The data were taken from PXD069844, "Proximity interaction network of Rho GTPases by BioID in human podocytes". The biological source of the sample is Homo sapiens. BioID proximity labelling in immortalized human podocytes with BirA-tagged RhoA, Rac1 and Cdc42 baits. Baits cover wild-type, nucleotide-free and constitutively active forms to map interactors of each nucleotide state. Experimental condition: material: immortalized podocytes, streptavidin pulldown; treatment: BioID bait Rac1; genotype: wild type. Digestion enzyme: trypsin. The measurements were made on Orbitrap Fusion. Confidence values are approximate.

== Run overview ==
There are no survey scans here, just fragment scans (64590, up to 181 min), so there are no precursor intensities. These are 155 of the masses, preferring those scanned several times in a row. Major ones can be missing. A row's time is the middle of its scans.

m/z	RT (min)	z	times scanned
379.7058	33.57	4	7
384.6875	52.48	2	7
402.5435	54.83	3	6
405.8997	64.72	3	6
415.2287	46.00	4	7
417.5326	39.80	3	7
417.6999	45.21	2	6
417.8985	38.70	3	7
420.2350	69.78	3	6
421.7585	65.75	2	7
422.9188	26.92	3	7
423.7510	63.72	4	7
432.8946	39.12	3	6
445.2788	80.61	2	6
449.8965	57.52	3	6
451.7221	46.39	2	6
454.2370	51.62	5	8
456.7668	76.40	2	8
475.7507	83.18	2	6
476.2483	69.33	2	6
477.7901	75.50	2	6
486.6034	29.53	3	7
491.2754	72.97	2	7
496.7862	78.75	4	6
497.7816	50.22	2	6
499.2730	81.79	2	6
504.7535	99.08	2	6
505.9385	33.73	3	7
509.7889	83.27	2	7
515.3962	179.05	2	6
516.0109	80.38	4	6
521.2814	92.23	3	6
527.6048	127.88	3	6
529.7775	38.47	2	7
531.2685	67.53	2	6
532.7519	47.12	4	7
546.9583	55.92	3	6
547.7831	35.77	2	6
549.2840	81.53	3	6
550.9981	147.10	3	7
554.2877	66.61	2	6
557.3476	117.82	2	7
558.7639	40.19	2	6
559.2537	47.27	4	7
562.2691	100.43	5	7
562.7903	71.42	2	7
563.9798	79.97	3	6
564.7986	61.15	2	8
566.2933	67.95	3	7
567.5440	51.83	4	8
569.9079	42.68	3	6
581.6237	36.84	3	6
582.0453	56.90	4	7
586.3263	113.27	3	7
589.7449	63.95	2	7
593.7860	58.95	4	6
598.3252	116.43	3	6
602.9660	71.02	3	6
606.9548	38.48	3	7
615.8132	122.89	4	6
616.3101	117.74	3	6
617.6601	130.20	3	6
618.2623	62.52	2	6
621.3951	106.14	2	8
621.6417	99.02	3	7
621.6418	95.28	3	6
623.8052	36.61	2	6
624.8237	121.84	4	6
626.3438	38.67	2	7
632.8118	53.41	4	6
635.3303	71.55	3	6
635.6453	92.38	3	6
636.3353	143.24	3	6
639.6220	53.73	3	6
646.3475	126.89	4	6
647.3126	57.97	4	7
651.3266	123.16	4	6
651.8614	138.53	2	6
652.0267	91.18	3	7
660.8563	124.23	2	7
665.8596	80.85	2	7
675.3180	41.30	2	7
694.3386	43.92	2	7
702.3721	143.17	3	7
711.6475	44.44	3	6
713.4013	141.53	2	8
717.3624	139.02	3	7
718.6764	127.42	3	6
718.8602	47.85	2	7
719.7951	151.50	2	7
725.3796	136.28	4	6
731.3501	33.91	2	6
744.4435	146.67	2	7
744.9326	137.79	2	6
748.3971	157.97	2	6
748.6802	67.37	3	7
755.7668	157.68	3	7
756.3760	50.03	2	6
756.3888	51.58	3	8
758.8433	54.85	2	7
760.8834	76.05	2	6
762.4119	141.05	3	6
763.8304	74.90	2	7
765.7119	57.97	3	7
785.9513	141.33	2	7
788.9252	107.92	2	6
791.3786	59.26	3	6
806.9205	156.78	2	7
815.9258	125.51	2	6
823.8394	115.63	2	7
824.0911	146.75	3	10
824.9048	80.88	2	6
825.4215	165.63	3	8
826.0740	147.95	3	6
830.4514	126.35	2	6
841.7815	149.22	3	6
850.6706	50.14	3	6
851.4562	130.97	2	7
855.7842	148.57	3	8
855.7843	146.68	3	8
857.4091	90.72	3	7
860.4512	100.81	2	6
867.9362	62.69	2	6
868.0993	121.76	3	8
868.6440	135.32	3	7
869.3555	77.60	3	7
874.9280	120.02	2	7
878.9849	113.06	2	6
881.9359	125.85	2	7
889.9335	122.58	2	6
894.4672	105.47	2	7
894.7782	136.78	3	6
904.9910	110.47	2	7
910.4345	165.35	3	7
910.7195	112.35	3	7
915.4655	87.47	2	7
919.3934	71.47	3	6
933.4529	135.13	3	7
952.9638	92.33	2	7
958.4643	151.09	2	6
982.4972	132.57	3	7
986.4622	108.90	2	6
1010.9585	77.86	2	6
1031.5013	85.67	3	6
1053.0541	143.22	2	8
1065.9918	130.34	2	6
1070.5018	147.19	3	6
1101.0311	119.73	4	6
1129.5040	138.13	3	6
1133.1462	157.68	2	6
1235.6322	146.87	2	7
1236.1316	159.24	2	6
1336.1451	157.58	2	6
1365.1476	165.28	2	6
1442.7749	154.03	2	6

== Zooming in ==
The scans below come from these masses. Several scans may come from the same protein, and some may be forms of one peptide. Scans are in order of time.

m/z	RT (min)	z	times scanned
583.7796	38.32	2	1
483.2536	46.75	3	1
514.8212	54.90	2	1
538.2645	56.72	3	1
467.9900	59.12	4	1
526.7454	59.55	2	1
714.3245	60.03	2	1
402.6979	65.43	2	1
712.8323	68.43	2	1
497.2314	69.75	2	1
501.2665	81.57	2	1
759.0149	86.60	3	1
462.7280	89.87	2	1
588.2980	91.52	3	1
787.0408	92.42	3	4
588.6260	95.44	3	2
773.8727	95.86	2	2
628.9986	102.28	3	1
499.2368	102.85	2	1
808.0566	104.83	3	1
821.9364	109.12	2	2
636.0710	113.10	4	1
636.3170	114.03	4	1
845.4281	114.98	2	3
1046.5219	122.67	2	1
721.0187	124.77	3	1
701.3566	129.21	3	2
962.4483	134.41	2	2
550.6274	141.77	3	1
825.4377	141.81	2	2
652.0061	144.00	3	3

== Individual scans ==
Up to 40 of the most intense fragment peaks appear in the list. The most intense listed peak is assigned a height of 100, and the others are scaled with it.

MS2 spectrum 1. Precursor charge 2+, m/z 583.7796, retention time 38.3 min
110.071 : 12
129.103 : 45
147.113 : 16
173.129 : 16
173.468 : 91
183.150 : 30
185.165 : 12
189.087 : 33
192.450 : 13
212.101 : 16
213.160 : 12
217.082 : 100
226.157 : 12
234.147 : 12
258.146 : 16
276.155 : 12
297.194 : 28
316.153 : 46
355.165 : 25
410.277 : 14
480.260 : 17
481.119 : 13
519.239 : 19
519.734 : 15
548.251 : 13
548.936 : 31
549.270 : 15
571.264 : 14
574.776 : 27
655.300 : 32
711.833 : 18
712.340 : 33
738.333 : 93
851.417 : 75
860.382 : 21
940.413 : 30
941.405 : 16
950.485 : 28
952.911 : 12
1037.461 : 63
Marked peaks: y1-H2O (129.103) | y1 (147.113) | a2 (189.087) | b2 (217.082) | y2 (234.147) | b3 (316.153) | prec-H2O^2 (574.776) | y7 (738.333) | y8 (851.417) | y9 (950.485)
Proposed peptide: SEVLSQSSDSK
How sure: very high, 99%
Source protein: Isoform 3 of Mitogen-activated protein kinase kinase kinase kinase 4 (MAP4K4, O95819-3) (or a close relative)

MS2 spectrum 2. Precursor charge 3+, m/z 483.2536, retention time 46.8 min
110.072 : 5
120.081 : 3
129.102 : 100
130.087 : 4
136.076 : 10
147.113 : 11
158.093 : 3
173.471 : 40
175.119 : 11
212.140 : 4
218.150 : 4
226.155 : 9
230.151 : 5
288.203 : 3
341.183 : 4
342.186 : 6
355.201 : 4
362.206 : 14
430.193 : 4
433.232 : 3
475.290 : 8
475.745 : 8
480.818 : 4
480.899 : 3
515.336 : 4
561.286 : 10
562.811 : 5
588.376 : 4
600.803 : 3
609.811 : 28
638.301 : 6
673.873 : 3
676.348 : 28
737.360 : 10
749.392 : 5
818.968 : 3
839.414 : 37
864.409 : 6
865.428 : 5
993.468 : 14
Marked peaks: y1-H2O (129.102) | y1-NH3 (130.087) | y1 (147.113) | b2-H2O (212.140) | y2 (218.150) | b2 (230.151) | b6-H2O^2 (341.183) | internal PKE (355.201) | y4 (362.206) | y5 (475.290) | y10^2 (561.286) | y6 (588.376) | y11-H2O^2 (600.803) | y11^2 (609.811) | y7 (749.392) | y8 (864.409) | y9 (993.468)
Proposed peptide: TKPKEDC[Carboxymethyl]LLGSAK
How sure: very high, 99%
Source protein: HMG box transcription factor BBX (BBX, Q8WY36)

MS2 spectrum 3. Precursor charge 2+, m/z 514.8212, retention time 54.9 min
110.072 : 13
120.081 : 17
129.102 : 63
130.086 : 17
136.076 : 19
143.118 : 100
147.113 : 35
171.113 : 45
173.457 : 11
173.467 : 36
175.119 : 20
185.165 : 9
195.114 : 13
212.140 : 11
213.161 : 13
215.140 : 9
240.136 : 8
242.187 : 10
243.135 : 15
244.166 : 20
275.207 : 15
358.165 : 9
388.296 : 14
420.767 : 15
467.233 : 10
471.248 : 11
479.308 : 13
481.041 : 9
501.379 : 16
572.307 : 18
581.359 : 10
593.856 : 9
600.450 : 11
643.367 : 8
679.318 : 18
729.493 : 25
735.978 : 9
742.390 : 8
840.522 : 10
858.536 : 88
Marked peaks: y1-H2O (129.102) | y1-NH3 (130.086) | a2 (143.118) | y1 (147.113) | b2 (171.113) | internal VI-CO (185.165) | internal VI (213.161) | internal LK (242.187) | y2 (275.207) | internal VEE (358.165) | y3 (388.296) | y7-H2O^2 (420.767) | internal EEVI (471.248) | y8^2 (479.308) | y4 (501.379) | y5 (600.450) | y6 (729.493) | y7-H2O (840.522) | y7 (858.536)
Proposed peptide: AVEEVILKK
How sure: very high, 99%
Source protein: Transcription termination factor 1 (TTF1, Q15361)

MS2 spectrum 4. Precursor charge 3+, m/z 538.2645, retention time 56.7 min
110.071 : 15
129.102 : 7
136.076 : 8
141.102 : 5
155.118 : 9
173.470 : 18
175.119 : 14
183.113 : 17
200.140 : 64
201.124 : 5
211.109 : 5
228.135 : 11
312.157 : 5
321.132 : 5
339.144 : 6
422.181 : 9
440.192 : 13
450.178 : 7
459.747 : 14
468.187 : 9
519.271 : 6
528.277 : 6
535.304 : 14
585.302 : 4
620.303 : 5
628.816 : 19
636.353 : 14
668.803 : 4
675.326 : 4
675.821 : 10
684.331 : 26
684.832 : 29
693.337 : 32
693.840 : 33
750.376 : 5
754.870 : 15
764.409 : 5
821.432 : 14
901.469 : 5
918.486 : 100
Marked peaks: imm. H (110.071) | y1 (175.119) | a2 (200.140) | b2-NH3 (211.109) | b2 (228.135) | internal SNH-H2O (321.132) | internal SNH (339.144) | y9^2 (459.747) | internal ESNH (468.187) | y10-H2O^2 (519.271) | y10^2 (528.277) | y5 (535.304) | y11^2 (585.302) | y12-NH3^2 (620.303) | y12^2 (628.816) | y6 (636.353) | y13-H2O^2 (684.331) | y13-H2O^2 iso1 (684.832) | y13^2 (693.337) | y13^2 iso1 (693.840) | y7 (764.409) | y8 (821.432) | y9 (918.486)
Proposed peptide: NLESNHPGQTGGFVR
How sure: very high, 99%
Source protein: SH3 domain-containing protein 19 (SH3D19, Q5HYK7)

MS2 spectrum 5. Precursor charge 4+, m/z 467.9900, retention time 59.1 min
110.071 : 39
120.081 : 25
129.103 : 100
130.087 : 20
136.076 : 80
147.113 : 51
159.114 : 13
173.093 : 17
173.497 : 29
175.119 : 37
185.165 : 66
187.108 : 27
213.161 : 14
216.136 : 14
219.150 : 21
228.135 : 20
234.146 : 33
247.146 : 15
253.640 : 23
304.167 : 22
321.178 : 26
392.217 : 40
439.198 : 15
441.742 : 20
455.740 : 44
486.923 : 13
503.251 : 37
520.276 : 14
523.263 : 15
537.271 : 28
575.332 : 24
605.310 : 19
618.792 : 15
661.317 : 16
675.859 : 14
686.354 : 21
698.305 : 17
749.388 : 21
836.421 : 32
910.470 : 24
Marked peaks: imm. H (110.071) | y1-H2O (129.103) | y1-NH3 (130.087) | imm. Y (136.076) | y1 (147.113) | a2 (185.165) | b2 (213.161) | y2-H2O (216.136) | y2 (234.146) | y3 (321.178) | y4 (392.217) | b8^2 (455.740) | y5-NH3 (503.251) | y5 (520.276) | b9^2 (537.271) | b8 (910.470)
Proposed peptide: VITKDDTHYYIQASSK
How sure: very high, 99%
Source protein: Pleckstrin-2 (PLEK2, Q9NYT0)

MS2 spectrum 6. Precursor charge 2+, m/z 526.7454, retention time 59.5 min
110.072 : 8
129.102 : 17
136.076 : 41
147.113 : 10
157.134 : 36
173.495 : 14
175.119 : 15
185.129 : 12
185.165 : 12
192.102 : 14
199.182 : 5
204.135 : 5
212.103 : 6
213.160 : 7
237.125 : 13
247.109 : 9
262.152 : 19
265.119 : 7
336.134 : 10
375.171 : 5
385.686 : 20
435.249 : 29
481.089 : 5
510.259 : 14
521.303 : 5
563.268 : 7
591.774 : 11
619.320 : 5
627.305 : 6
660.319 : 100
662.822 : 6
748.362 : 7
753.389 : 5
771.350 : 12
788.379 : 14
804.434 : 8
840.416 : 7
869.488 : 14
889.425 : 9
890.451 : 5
Marked peaks: imm. Y (136.076) | y1 (175.119) | internal PN (212.103) | a2 (237.125) | b2-H2O (247.109) | b2 (265.119) | y2 (336.134) | b3-H2O (375.171) | y4 (563.268) | y5 (660.319) | y6-NH3 (771.350) | y6 (788.379) | y7 (889.425)
Proposed peptide: YTQPNIC[Carboxymethyl]R
How sure: very high, 99%
Source protein: DNA replication licensing factor MCM6 (MCM6, Q14566)

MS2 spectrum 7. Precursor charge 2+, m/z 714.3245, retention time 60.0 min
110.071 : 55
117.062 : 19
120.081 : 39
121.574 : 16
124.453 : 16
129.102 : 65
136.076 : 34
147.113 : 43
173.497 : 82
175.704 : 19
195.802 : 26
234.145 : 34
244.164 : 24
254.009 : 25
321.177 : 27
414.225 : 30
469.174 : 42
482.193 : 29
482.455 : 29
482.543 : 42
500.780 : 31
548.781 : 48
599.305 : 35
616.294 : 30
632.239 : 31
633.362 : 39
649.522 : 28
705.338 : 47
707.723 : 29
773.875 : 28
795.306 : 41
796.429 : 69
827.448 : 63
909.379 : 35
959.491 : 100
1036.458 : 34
Compared with scan 5, the neutral mass is about 441.30 Da lighter. The peaks in common include scan 5's y1, y2 and y3. Shifted by that mass: that scan's b8 to 469.174 (b4 here).
Marked peaks: imm. H (110.071) | y1-H2O (129.102) | imm. Y (136.076) | y1 (147.113) | y2 (234.145) | y3 (321.177) | b4 (469.174) | y9^2 (548.781) | y10^2 (599.305) | b5 (632.239) | y6 (633.362) | prec-H2O^2 (705.338) | b6 (795.306) | y7 (796.429) | y8 (959.491) | b8 (1036.458)
Proposed peptide: DDTHYYIQASSK
How sure: very high, 99%
Source protein: Pleckstrin-2 (PLEK2, Q9NYT0)

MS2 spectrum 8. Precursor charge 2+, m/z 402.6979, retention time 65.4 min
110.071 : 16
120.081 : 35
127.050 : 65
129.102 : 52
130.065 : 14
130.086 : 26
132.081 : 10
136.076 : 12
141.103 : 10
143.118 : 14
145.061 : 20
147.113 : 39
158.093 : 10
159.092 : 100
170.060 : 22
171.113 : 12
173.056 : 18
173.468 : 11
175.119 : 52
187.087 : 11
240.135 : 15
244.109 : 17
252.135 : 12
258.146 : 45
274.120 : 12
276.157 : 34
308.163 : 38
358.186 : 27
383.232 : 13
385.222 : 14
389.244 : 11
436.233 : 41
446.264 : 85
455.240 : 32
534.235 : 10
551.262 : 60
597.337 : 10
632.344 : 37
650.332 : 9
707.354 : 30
Marked peaks: y1-H2O (129.102) | y1-NH3 (130.086) | internal GI-CO (143.118) | a2 (145.061) | y1 (147.113) | imm. W (159.092) | internal GI (171.113) | b2 (173.056) | internal WG (244.109) | y2-H2O (258.146) | y2 (276.157) | y5-NH3^2 (308.163) | y3 (389.244) | y4 (446.264) | y5 (632.344)
Proposed peptide: GDWGIEK
How sure: very high, 99%
Source protein: HMG box transcription factor BBX (BBX, Q8WY36)

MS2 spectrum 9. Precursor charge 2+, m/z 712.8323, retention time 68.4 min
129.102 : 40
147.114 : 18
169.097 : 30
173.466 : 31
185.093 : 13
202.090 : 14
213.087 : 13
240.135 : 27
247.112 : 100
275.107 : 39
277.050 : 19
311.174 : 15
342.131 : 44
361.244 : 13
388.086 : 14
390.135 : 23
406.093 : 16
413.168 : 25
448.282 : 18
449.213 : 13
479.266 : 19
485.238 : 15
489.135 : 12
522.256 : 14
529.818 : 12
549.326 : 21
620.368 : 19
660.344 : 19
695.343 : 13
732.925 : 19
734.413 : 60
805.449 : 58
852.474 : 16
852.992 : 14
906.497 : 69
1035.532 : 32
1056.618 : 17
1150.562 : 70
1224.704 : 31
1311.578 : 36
Marked peaks: y1-H2O (129.102) | y1 (147.114) | a2 (247.112) | b2 (275.107) | internal C[Carboxymethyl]D (277.050) | y3 (361.244) | internal C[Carboxymethyl]DE-H2O (388.086) | b3 (390.135) | internal C[Carboxymethyl]DE (406.093) | y4 (448.282) | y5 (549.326) | y6 (620.368) | y7 (734.413) | y8 (805.449) | y9 (906.497) | y10 (1035.532) | y11 (1150.562) | y12 (1311.578)
Proposed peptide: IC[Carboxymethyl]DETANATSTLK
How sure: very high, 99%
Source protein: Transcription termination factor 1 (TTF1, Q15361)

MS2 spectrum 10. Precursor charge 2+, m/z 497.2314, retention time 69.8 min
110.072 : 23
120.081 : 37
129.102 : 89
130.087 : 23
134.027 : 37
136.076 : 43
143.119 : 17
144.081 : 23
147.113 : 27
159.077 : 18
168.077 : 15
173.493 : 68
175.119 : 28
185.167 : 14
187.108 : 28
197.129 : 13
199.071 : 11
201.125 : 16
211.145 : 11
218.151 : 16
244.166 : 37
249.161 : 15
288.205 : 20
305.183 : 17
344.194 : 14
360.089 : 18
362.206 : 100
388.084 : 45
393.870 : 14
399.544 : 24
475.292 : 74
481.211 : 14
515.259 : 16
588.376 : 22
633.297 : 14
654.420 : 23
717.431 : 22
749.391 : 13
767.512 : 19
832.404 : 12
Against scan 2, this peptide measures about 454.29 Da lighter. The peaks in common include scan 2's y1, y2, y4, y5, y6 and y7.
Marked peaks: y1-H2O (129.102) | y1-NH3 (130.087) | y1 (147.113) | y2-NH3 (201.125) | y2 (218.151) | y3 (305.183) | y4-H2O (344.194) | y4 (362.206) | b3-H2O (388.084) | y5 (475.292) | y6 (588.376) | y7 (749.391)
Proposed peptide: EDC[Carboxymethyl]LLGSAK
How sure: very high, 99%
Source protein: HMG box transcription factor BBX (BBX, Q8WY36)

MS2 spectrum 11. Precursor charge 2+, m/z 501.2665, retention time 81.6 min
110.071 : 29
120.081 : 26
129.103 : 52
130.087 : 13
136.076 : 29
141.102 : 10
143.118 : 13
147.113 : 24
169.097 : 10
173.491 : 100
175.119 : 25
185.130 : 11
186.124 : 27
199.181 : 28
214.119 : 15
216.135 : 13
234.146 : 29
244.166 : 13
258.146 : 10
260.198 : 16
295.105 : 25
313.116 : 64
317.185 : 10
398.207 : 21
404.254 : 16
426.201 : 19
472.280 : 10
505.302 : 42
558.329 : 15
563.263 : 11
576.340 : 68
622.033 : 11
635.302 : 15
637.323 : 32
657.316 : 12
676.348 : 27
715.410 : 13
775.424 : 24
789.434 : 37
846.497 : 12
Marked peaks: y1-H2O (129.103) | y1-NH3 (130.087) | y1 (147.113) | y2-H2O (216.135) | y2 (234.146) | internal GLS (258.146) | b3-H2O (295.105) | b3 (313.116) | a4 (398.207) | y4 (404.254) | b4 (426.201) | y5 (505.302) | y6-H2O (558.329) | y6 (576.340)
Proposed peptide: [Gln->pyro-Glu]-QSNLATGLSK
How sure: very high, 99%
Source protein: SH3 domain-containing protein 19 (SH3D19, Q5HYK7)

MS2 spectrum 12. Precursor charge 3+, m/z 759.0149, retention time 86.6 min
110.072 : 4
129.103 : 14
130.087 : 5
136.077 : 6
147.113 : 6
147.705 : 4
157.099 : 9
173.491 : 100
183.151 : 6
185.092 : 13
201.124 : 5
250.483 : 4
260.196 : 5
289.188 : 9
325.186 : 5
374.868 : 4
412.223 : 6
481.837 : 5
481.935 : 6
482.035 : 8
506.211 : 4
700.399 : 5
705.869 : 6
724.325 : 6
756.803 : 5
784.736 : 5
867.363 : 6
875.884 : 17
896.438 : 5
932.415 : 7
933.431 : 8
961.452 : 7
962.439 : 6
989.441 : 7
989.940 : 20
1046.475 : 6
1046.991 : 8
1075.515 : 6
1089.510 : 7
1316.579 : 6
Marked peaks: y1-H2O (129.103) | y1-NH3 (130.087) | y1 (147.113) | a2 (157.099) | b2 (185.092) | y2-NH3 (201.124) | y3 (289.188) | b4 (412.223) | y14-NH3^2 (867.363) | y14^2 (875.884) | y15^2 (932.415) | y8 (961.452) | y16^2 (989.441) | y9 (1089.510)
Proposed peptide: SPLNIC[Carboxymethyl]EENKQNNWEEAAK
How sure: high, 90%
Source protein: Krev interaction trapped protein 1 (KRIT1, O00522)

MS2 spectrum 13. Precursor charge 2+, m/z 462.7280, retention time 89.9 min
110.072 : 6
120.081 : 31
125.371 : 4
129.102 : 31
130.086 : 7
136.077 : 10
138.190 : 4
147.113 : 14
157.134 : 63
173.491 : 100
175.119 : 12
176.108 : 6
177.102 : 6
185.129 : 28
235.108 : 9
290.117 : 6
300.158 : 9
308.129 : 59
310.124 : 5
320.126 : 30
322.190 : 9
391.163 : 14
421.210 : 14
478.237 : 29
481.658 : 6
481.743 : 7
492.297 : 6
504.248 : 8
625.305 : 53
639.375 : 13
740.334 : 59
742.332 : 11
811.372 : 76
Marked peaks: imm. F (120.081) | y1-H2O (129.102) | y1-NH3 (130.086) | y1 (147.113) | a2 (157.134) | b2 (185.129) | y2-H2O (290.117) | b3 (300.158) | y2 (308.129) | internal DFG (320.126) | internal ADFG (391.163) | y3 (421.210) | y4 (478.237) | b5 (504.248) | y5 (625.305) | y6 (740.334) | y7 (811.372)
Proposed peptide: IADFGLC[Carboxymethyl]K
How sure: very high, 99%
Source protein: Serine/threonine-protein kinase N2 (PKN2, Q16513) (or a close relative)

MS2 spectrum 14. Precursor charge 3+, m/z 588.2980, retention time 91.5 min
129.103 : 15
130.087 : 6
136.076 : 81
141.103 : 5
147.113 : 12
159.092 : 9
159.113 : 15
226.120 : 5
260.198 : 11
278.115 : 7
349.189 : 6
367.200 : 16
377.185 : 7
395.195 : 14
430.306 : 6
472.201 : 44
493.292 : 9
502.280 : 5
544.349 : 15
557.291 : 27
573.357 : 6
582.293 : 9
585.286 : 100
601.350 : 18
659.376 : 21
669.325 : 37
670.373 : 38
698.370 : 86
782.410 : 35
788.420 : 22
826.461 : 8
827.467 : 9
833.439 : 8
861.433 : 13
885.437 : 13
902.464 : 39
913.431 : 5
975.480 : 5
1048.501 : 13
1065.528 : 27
Marked peaks: y1-H2O (129.103) | y1-NH3 (130.087) | imm. Y (136.076) | y1 (147.113) | y2 (260.198) | internal YN (278.115) | y4 (430.306) | b4 (472.201) | y5 (544.349) | a5 (557.291) | prec-H2O^3 (582.293) | b5 (585.286) | y6 (659.376) | a6 (670.373) | b6 (698.370) | y7 (788.420) | a7 (833.439) | b7 (861.433) | y8-NH3 (885.437) | y8 (902.464) | b8 (975.480) | y9-NH3 (1048.501) | y9 (1065.528)
Proposed peptide: RGPC[Carboxymethyl]IIYNEDNGIIK
How sure: very high, 99%
Source protein: Large ribosomal subunit protein uL4 (RPL4, P36578)

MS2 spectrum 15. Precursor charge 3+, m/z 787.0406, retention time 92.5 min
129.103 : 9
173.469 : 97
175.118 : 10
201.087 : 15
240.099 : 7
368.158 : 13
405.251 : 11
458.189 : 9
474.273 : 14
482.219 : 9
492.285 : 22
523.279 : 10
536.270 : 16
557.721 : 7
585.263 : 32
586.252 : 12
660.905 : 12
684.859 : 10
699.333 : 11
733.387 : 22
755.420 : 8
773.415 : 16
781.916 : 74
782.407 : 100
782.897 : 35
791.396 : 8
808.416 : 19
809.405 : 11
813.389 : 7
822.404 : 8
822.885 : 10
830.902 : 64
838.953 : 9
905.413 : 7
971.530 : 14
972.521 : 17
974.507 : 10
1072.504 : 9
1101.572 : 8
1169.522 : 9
Marked peaks: y1-H2O (129.103) | b2 (201.087) | b4-H2O (368.158) | b6 (586.252) | b7 (699.333) | b15^2 (808.416) | y14-NH3^2 (822.404) | y14^2 (830.902)
Proposed peptide: EAANEALARPRPHSDDYSTMK
How sure: low, 60%
Source protein: Unconventional myosin-XVI (MYO16, Q9Y6X6), if the peptide is right

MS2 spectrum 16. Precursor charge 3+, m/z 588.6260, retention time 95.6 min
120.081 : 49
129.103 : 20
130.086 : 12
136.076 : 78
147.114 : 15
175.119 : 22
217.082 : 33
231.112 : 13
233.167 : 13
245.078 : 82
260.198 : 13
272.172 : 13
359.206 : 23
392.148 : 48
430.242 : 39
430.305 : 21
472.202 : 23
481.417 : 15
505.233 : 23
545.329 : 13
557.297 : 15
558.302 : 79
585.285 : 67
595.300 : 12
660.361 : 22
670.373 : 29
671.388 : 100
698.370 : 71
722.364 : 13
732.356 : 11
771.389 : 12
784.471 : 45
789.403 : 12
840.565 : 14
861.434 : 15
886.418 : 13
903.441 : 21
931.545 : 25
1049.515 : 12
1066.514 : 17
Relative to scan 14, this peptide measures about 0.98 Da heavier. Shared peaks include that scan's b4, b5, b6, b7, y1, y2 and y4. Moved by the same mass: that scan's y5 to 545.329, y6 to 660.361, y7 to 789.403, y8 to 903.441, y9 to 1066.514.
Marked peaks: y1-H2O (129.103) | y1-NH3 (130.086) | imm. Y (136.076) | y1 (147.114) | y2 (260.198) | y4 (430.305) | b4 (472.202) | y5 (545.329) | b5 (585.285) | y6 (660.361) | a6 (670.373) | b6 (698.370) | y7-H2O (771.389) | y7 (789.403) | b7 (861.434) | y8-NH3 (886.418) | y8 (903.441) | y9 (1066.514)
Proposed peptide: RGPC[Carboxymethyl]IIYNEDN[Deamidated]GIIK
How sure: very high, 99%
Source protein: Large ribosomal subunit protein uL4 (RPL4, P36578)

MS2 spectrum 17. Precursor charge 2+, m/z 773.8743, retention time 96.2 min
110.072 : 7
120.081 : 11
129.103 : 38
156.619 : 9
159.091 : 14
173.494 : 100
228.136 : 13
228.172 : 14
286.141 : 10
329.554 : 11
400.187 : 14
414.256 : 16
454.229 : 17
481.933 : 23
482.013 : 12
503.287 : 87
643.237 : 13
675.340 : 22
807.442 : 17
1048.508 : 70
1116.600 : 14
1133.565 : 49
Marked peaks: y1-H2O (129.103) | b3 (286.141) | b4 (400.187) | y5 (503.287) | b6-NH3 (643.237) | y7 (675.340) | y10 (1048.508)
Proposed peptide: GDINVC[Carboxymethyl]IVGDPSTAK
How sure: high, 90%
Source protein: DNA replication licensing factor MCM6 (MCM6, Q14566)

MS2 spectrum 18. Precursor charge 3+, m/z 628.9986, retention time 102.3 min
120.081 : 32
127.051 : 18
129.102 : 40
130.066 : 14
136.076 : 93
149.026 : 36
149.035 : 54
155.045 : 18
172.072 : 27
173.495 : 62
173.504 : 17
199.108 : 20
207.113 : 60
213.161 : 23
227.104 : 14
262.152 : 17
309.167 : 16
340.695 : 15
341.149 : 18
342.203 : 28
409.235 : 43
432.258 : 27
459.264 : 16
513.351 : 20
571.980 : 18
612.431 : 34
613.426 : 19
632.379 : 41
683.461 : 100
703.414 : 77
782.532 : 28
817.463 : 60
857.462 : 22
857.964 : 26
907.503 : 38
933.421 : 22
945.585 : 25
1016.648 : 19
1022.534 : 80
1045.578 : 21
Marked peaks: y1-H2O (129.102) | imm. Y (136.076) | b2-NH3 (155.045) | b2 (172.072) | internal NPE (341.149) | y4 (513.351) | y15^3 (571.980) | y5 (612.431) | y6 (683.461) | y7 (782.532) | y15^2 (857.462) | y15^2 iso1 (857.964) | y8 (945.585)
Proposed peptide: GNPENIEDAYVAVIRPK
How sure: high, 90%
Source protein: Krev interaction trapped protein 1 (KRIT1, O00522)
Further peaks fit a co-eluting peptide: AYDGFASIGISR, charge 2, m/z 628.82; its peaks: y2 (262.152) | y4 (432.258) | y6 (632.379) | y7 (703.414) | y9 (907.503) | y10 (1022.534)

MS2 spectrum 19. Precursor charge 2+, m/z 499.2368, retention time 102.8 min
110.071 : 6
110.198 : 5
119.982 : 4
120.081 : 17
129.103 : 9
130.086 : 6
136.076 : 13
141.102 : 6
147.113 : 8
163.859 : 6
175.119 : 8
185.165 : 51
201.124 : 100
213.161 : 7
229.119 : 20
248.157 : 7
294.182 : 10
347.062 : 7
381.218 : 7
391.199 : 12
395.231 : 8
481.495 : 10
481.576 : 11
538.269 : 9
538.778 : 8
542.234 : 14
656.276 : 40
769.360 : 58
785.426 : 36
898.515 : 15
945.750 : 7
Marked peaks: imm. F (120.081) | y1-H2O (129.103) | y1-NH3 (130.086) | y1 (147.113) | a2 (201.124) | b2 (229.119) | y2 (294.182) | y3 (381.218) | y4 (542.234) | y5 (656.276) | y6 (769.360)
Proposed peptide: DLLNC[Carboxymethyl]SFK
How sure: very high, 99%
Source protein: Nicotinamide phosphoribosyltransferase (NAMPT, P43490)

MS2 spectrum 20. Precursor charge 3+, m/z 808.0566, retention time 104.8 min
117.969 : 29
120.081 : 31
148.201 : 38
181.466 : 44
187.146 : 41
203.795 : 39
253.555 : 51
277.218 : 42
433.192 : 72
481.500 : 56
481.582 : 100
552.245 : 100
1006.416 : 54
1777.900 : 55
Marked peaks: y3 (433.192) | y9^2 (552.245) | y8 (1006.416)
Proposed peptide: LQELNAHIVVSDPEDITDC[Carboxymethyl]PR
How sure: low, 60%
Source protein: Serine/threonine-protein kinase N2 (PKN2, Q16513), if the peptide is right

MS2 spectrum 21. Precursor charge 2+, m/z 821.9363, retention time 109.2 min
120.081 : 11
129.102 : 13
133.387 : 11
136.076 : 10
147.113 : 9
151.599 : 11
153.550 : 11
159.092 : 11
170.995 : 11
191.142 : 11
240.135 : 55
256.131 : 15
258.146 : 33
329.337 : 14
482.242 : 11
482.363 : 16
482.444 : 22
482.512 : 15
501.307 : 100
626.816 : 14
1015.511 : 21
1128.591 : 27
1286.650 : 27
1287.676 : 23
Marked peaks: y1-H2O (129.102) | y1 (147.113) | b3-H2O (240.135) | internal PTG (256.131) | b3 (258.146) | y5 (501.307) | y10 (1015.511) | y11 (1128.591) | y13 (1286.650)
Proposed peptide: GSLVSALEDNGVPTGVK
How sure: high, 90%
Source protein: Pleckstrin-2 (PLEK2, Q9NYT0)

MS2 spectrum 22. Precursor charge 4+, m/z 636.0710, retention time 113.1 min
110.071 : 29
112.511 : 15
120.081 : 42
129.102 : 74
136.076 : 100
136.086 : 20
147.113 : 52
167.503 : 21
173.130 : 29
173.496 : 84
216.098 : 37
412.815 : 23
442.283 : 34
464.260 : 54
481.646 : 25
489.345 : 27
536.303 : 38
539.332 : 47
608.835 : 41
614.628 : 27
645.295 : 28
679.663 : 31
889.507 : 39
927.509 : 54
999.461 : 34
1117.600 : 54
Marked peaks: imm. H (110.071) | imm. F (120.081) | y1-H2O (129.102) | imm. Y (136.076) | y1 (147.113) | b2 (216.098) | y4 (489.345) | y11^2 (608.835) | y8 (889.507) | y10 (1117.600)
Proposed peptide: SQYAHYFDLSLVNNGVDETLKK
How sure: high, 90%
Source protein: 55 kDa erythrocyte membrane protein (MPP1, Q00013)

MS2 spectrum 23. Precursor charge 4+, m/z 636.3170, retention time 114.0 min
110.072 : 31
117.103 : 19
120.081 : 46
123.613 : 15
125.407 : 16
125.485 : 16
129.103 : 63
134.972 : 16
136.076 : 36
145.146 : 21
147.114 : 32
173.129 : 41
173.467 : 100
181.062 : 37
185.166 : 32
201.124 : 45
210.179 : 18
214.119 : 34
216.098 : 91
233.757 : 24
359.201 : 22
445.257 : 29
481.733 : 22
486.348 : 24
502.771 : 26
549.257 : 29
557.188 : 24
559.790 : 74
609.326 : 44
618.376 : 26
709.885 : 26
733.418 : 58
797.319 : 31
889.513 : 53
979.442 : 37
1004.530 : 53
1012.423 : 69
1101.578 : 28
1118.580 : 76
Relative to scan 22, the neutral mass is about 0.98 Da heavier. Shared peaks include scan 22's b2, y1 and y8. Shifted by that mass, divided by the ion's charge: scan 22's y10 to 1118.580, y11^2 to 609.326.
Marked peaks: imm. H (110.072) | imm. F (120.081) | y1-H2O (129.103) | imm. Y (136.076) | y1 (147.114) | internal LS-CO (173.129) | internal LS (201.124) | internal VN (214.119) | b2 (216.098) | y8^2 (445.257) | y9^2 (502.771) | y10^2 (559.790) | y11^2 (609.326) | y5 (618.376) | y6 (733.418) | y8 (889.513) | y9 (1004.530) | b8 (1012.423) | y10 (1118.580)
Proposed peptide: SQYAHYFDLSLVNN[Deamidated]GVDETLKK
How sure: high, 90%
Source protein: 55 kDa erythrocyte membrane protein (MPP1, Q00013)

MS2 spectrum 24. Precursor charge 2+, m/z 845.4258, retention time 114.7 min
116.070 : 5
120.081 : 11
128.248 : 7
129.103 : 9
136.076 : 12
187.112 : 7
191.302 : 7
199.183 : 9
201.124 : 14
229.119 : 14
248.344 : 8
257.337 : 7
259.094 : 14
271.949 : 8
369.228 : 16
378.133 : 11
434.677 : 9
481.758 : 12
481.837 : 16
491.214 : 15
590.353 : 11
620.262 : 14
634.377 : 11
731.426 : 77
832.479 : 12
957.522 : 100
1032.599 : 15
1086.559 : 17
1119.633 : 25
Marked peaks: imm. F (120.081) | a2 (201.124) | b2 (229.119) | y3 (369.228) | internal DFD (378.133) | b4 (491.214) | y6 (634.377) | y7 (731.426) | y9 (957.522) | y10 (1086.559)
Proposed peptide: LDFDLEPEPPPAPPR
How sure: very high, 99%
Source protein: Serine/threonine-protein kinase N2 (PKN2, Q16513)
Further peaks fit a co-eluting peptide: EEISLSTVELSGTVVK, charge 2, m/z 845.96; its peaks: b2 (259.094) | y6 (590.353) | y8 (832.479) | y10 (1032.599) | y11 (1119.633)

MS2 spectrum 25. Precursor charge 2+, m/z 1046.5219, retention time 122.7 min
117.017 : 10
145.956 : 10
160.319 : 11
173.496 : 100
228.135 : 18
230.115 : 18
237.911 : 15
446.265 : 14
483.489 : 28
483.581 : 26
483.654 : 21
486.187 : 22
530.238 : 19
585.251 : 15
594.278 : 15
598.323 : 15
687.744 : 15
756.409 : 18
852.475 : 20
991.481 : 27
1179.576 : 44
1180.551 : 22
Marked peaks: -
Proposed peptide: unidentified

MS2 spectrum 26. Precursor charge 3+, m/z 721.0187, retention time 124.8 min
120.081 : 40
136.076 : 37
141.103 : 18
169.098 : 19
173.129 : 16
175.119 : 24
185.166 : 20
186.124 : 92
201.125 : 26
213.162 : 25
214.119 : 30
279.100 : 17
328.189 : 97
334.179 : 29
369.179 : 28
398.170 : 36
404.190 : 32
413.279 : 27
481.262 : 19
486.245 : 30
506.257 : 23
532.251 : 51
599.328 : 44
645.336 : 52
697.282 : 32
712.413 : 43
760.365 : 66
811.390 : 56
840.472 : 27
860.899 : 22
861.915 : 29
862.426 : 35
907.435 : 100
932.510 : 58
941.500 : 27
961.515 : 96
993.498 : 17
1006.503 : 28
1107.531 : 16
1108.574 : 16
Marked peaks: imm. F (120.081) | y1 (175.119) | a2 (185.166) | b2 (213.162) | b3 (328.189) | internal PGQD (398.170) | y3 (404.190) | y4 (532.251) | y5 (645.336) | y6 (760.365) | y15^2 (860.899) | y7 (907.435) | y8 (1006.503)
Proposed peptide: VLDIPGQDSETVFDIQNDR
How sure: very high, 99%
Source protein: Serine/threonine-protein kinase N2 (PKN2, Q16513)

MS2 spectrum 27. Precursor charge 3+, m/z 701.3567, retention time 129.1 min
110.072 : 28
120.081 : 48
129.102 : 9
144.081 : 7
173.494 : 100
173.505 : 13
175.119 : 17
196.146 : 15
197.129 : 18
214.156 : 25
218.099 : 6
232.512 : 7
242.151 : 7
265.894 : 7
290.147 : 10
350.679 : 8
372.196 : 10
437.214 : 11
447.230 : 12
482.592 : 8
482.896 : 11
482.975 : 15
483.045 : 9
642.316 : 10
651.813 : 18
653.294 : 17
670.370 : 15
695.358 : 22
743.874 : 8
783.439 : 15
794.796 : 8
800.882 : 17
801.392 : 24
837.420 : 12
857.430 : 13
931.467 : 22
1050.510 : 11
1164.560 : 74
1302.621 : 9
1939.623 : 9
Marked peaks: imm. H (110.072) | imm. F (120.081) | y1 (175.119) | a2 (214.156) | b2 (242.151) | y2 (290.147) | b3-NH3 (372.196) | internal DAIH (437.214) | internal FLDA (447.230) | y11-H2O^2 (642.316) | y5 (653.294) | b6-H2O (670.370) | prec-H2O^3 (695.358) | b7-H2O (783.439) | y14^2 (800.882) | y7 (837.420) | y15^2 (857.430) | y10 (1164.560)
Proposed peptide: QLFLDAIHPTEAIFSEDR
How sure: high, 90%
Source protein: HMG box transcription factor BBX (BBX, Q8WY36)

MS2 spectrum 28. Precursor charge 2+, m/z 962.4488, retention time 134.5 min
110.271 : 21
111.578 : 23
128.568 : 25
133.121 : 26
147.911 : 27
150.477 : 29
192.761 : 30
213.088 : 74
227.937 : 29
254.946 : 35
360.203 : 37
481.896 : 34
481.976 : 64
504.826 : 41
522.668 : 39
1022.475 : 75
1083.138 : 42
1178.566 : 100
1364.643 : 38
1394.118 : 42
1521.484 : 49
Marked peaks: y3 (360.203) | y9 (1022.475) | y11 (1178.566) | y12 (1364.643)
Proposed peptide: FSPDLWGVSVC[Carboxymethyl]TVDGQR
How sure: high, 90%
Source protein: Glutaminase kidney isoform, mitochondrial (GLS, O94925)

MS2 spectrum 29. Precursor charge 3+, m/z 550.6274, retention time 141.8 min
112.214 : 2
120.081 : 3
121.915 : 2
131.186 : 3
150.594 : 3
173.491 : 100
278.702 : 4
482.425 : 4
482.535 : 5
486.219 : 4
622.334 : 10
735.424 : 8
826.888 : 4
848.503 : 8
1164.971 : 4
Marked peaks: imm. F (120.081) | y5 (622.334) | y6 (735.424) | y7 (848.503)
Proposed peptide: C[Carboxymethyl]VQSNIVLLTQAFR
How sure: low, 60%
Source protein: Glutaminase kidney isoform, mitochondrial (GLS, O94925), if the peptide is right

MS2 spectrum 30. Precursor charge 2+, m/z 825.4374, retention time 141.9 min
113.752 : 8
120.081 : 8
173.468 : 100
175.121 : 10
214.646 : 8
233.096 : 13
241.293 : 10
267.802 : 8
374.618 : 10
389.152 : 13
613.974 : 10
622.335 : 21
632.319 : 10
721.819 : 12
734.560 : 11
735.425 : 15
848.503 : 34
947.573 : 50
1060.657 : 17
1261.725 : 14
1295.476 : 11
Marked peaks: imm. F (120.081) | y1 (175.121) | a2 (233.096) | b3 (389.152) | y5 (622.335) | y6 (735.425) | y7 (848.503) | y8 (947.573) | y9 (1060.657) | y11 (1261.725)
Proposed peptide: C[Carboxymethyl]VQSNIVLLTQAFR
How sure: very high, 99%
Source protein: Glutaminase kidney isoform, mitochondrial (GLS, O94925)

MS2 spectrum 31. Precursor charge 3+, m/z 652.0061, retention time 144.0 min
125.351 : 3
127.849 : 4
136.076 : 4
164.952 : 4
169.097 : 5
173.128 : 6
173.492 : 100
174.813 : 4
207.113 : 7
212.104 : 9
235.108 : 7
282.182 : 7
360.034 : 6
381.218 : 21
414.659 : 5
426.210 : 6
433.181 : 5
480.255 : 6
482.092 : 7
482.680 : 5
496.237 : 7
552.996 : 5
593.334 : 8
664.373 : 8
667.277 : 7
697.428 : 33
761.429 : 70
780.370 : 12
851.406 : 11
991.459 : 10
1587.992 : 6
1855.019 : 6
Marked peaks: imm. Y (136.076) | internal PA (169.097) | a2 (207.113) | b2 (235.108) | internal ALP (282.182) | y7^2 (381.218) | internal AIC[Carboxymethyl]S (433.181) | y4 (480.255) | y5 (593.334) | y6 (664.373) | b6 (667.277) | y7-CH4SO (697.428) | y7 (761.429) | b7 (780.370) | b8 (851.406) | b10-H2O (991.459)
Proposed peptide: YAIC[Carboxymethyl]SALAASALPALVM[Oxidation]SK
How sure: high, 90%
Source protein: Large ribosomal subunit protein uL4 (RPL4, P36578)

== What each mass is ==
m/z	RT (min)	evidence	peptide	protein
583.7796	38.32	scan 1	SEVLSQSSDSK	MAP4K4 (or a close relative)
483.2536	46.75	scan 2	TKPKEDC[Carboxymethyl]LLGSAK	BBX
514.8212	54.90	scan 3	AVEEVILKK	TTF1
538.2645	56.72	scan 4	NLESNHPGQTGGFVR	SH3D19
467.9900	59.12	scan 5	VITKDDTHYYIQASSK	PLEK2
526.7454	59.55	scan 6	YTQPNIC[Carboxymethyl]R	MCM6
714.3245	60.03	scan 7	DDTHYYIQASSK	PLEK2
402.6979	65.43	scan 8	GDWGIEK	BBX
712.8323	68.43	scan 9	IC[Carboxymethyl]DETANATSTLK	TTF1
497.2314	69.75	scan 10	EDC[Carboxymethyl]LLGSAK	BBX
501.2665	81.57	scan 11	[Gln->pyro-Glu]-QSNLATGLSK	SH3D19
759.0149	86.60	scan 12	SPLNIC[Carboxymethyl]EENKQNNWEEAAK	KRIT1
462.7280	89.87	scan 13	IADFGLC[Carboxymethyl]K	PKN2 (or a close relative)
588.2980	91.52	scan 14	RGPC[Carboxymethyl]IIYNEDNGIIK	RPL4
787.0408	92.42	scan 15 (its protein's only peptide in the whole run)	EAANEALARPRPHSDDYSTMK (uncertain)	MYO16, if the peptide is right (rests on one peptide)
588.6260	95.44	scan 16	RGPC[Carboxymethyl]IIYNEDN[Deamidated]GIIK	RPL4
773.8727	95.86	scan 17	GDINVC[Carboxymethyl]IVGDPSTAK	MCM6
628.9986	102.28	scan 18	GNPENIEDAYVAVIRPK	KRIT1
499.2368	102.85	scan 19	DLLNC[Carboxymethyl]SFK	NAMPT
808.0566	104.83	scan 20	LQELNAHIVVSDPEDITDC[Carboxymethyl]PR (uncertain)	PKN2, if the peptide is right
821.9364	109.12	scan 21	GSLVSALEDNGVPTGVK	PLEK2
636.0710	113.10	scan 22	SQYAHYFDLSLVNNGVDETLKK	MPP1
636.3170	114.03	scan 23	SQYAHYFDLSLVNN[Deamidated]GVDETLKK	MPP1
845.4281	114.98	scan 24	LDFDLEPEPPPAPPR	PKN2
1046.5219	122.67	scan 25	unknown	-
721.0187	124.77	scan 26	VLDIPGQDSETVFDIQNDR	PKN2
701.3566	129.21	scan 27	QLFLDAIHPTEAIFSEDR	BBX
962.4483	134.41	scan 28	FSPDLWGVSVC[Carboxymethyl]TVDGQR	GLS
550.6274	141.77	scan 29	C[Carboxymethyl]VQSNIVLLTQAFR (uncertain)	GLS, if the peptide is right
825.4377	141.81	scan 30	C[Carboxymethyl]VQSNIVLLTQAFR	GLS
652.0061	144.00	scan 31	YAIC[Carboxymethyl]SALAASALPALVM[Oxidation]SK	RPL4

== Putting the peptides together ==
- Scans 2, 8, 10 and 27: 4 peptides of HMG box transcription factor BBX (BBX, Q8WY36). These scans cover residues 496-502, 676-688 and 774-791 of its 941 residues.
- Scans 3 and 9: 2 peptides of Transcription termination factor 1 (TTF1, Q15361). These scans cover residues 72-84 and 680-688 of its 905 residues.
- Scans 4 and 11: 2 peptides of SH3 domain-containing protein 19 (SH3D19, Q5HYK7). These scans cover residues 304-318 and 377-386 of its 790 residues.
- Scans 5, 7 and 21: 3 peptides of Pleckstrin-2 (PLEK2, Q9NYT0). These scans cover residues 298-314 and 324-339 of its 353 residues.
- Scans 6 and 17: 2 peptides of DNA replication licensing factor MCM6 (MCM6, Q14566). These scans cover residues 174-181 and 388-402 of its 821 residues.
- Scans 12 and 18: 2 peptides of Krev interaction trapped protein 1 (KRIT1, O00522). These scans cover residues 2-18 and 391-409 of its 736 residues.
- Scans 13, 24 and 26: 3 peptides of Serine/threonine-protein kinase N2 (PKN2, Q16513). These scans cover residues 566-580, 595-613 and 798-805 of its 984 residues. 1 of the peptides could also come from a close relative. Scan 20 may belong here too.
- Scans 14, 16 and 31: 2 peptides of Large ribosomal subunit protein uL4 (RPL4, P36578). These scans cover residues 122-140 and 205-219 of its 427 residues.
- Scans 28 and 30: 2 peptides of Glutaminase kidney isoform, mitochondrial (GLS, O94925). These scans cover residues 203-216 and 256-272 of its 669 residues. Scan 29 may belong here too.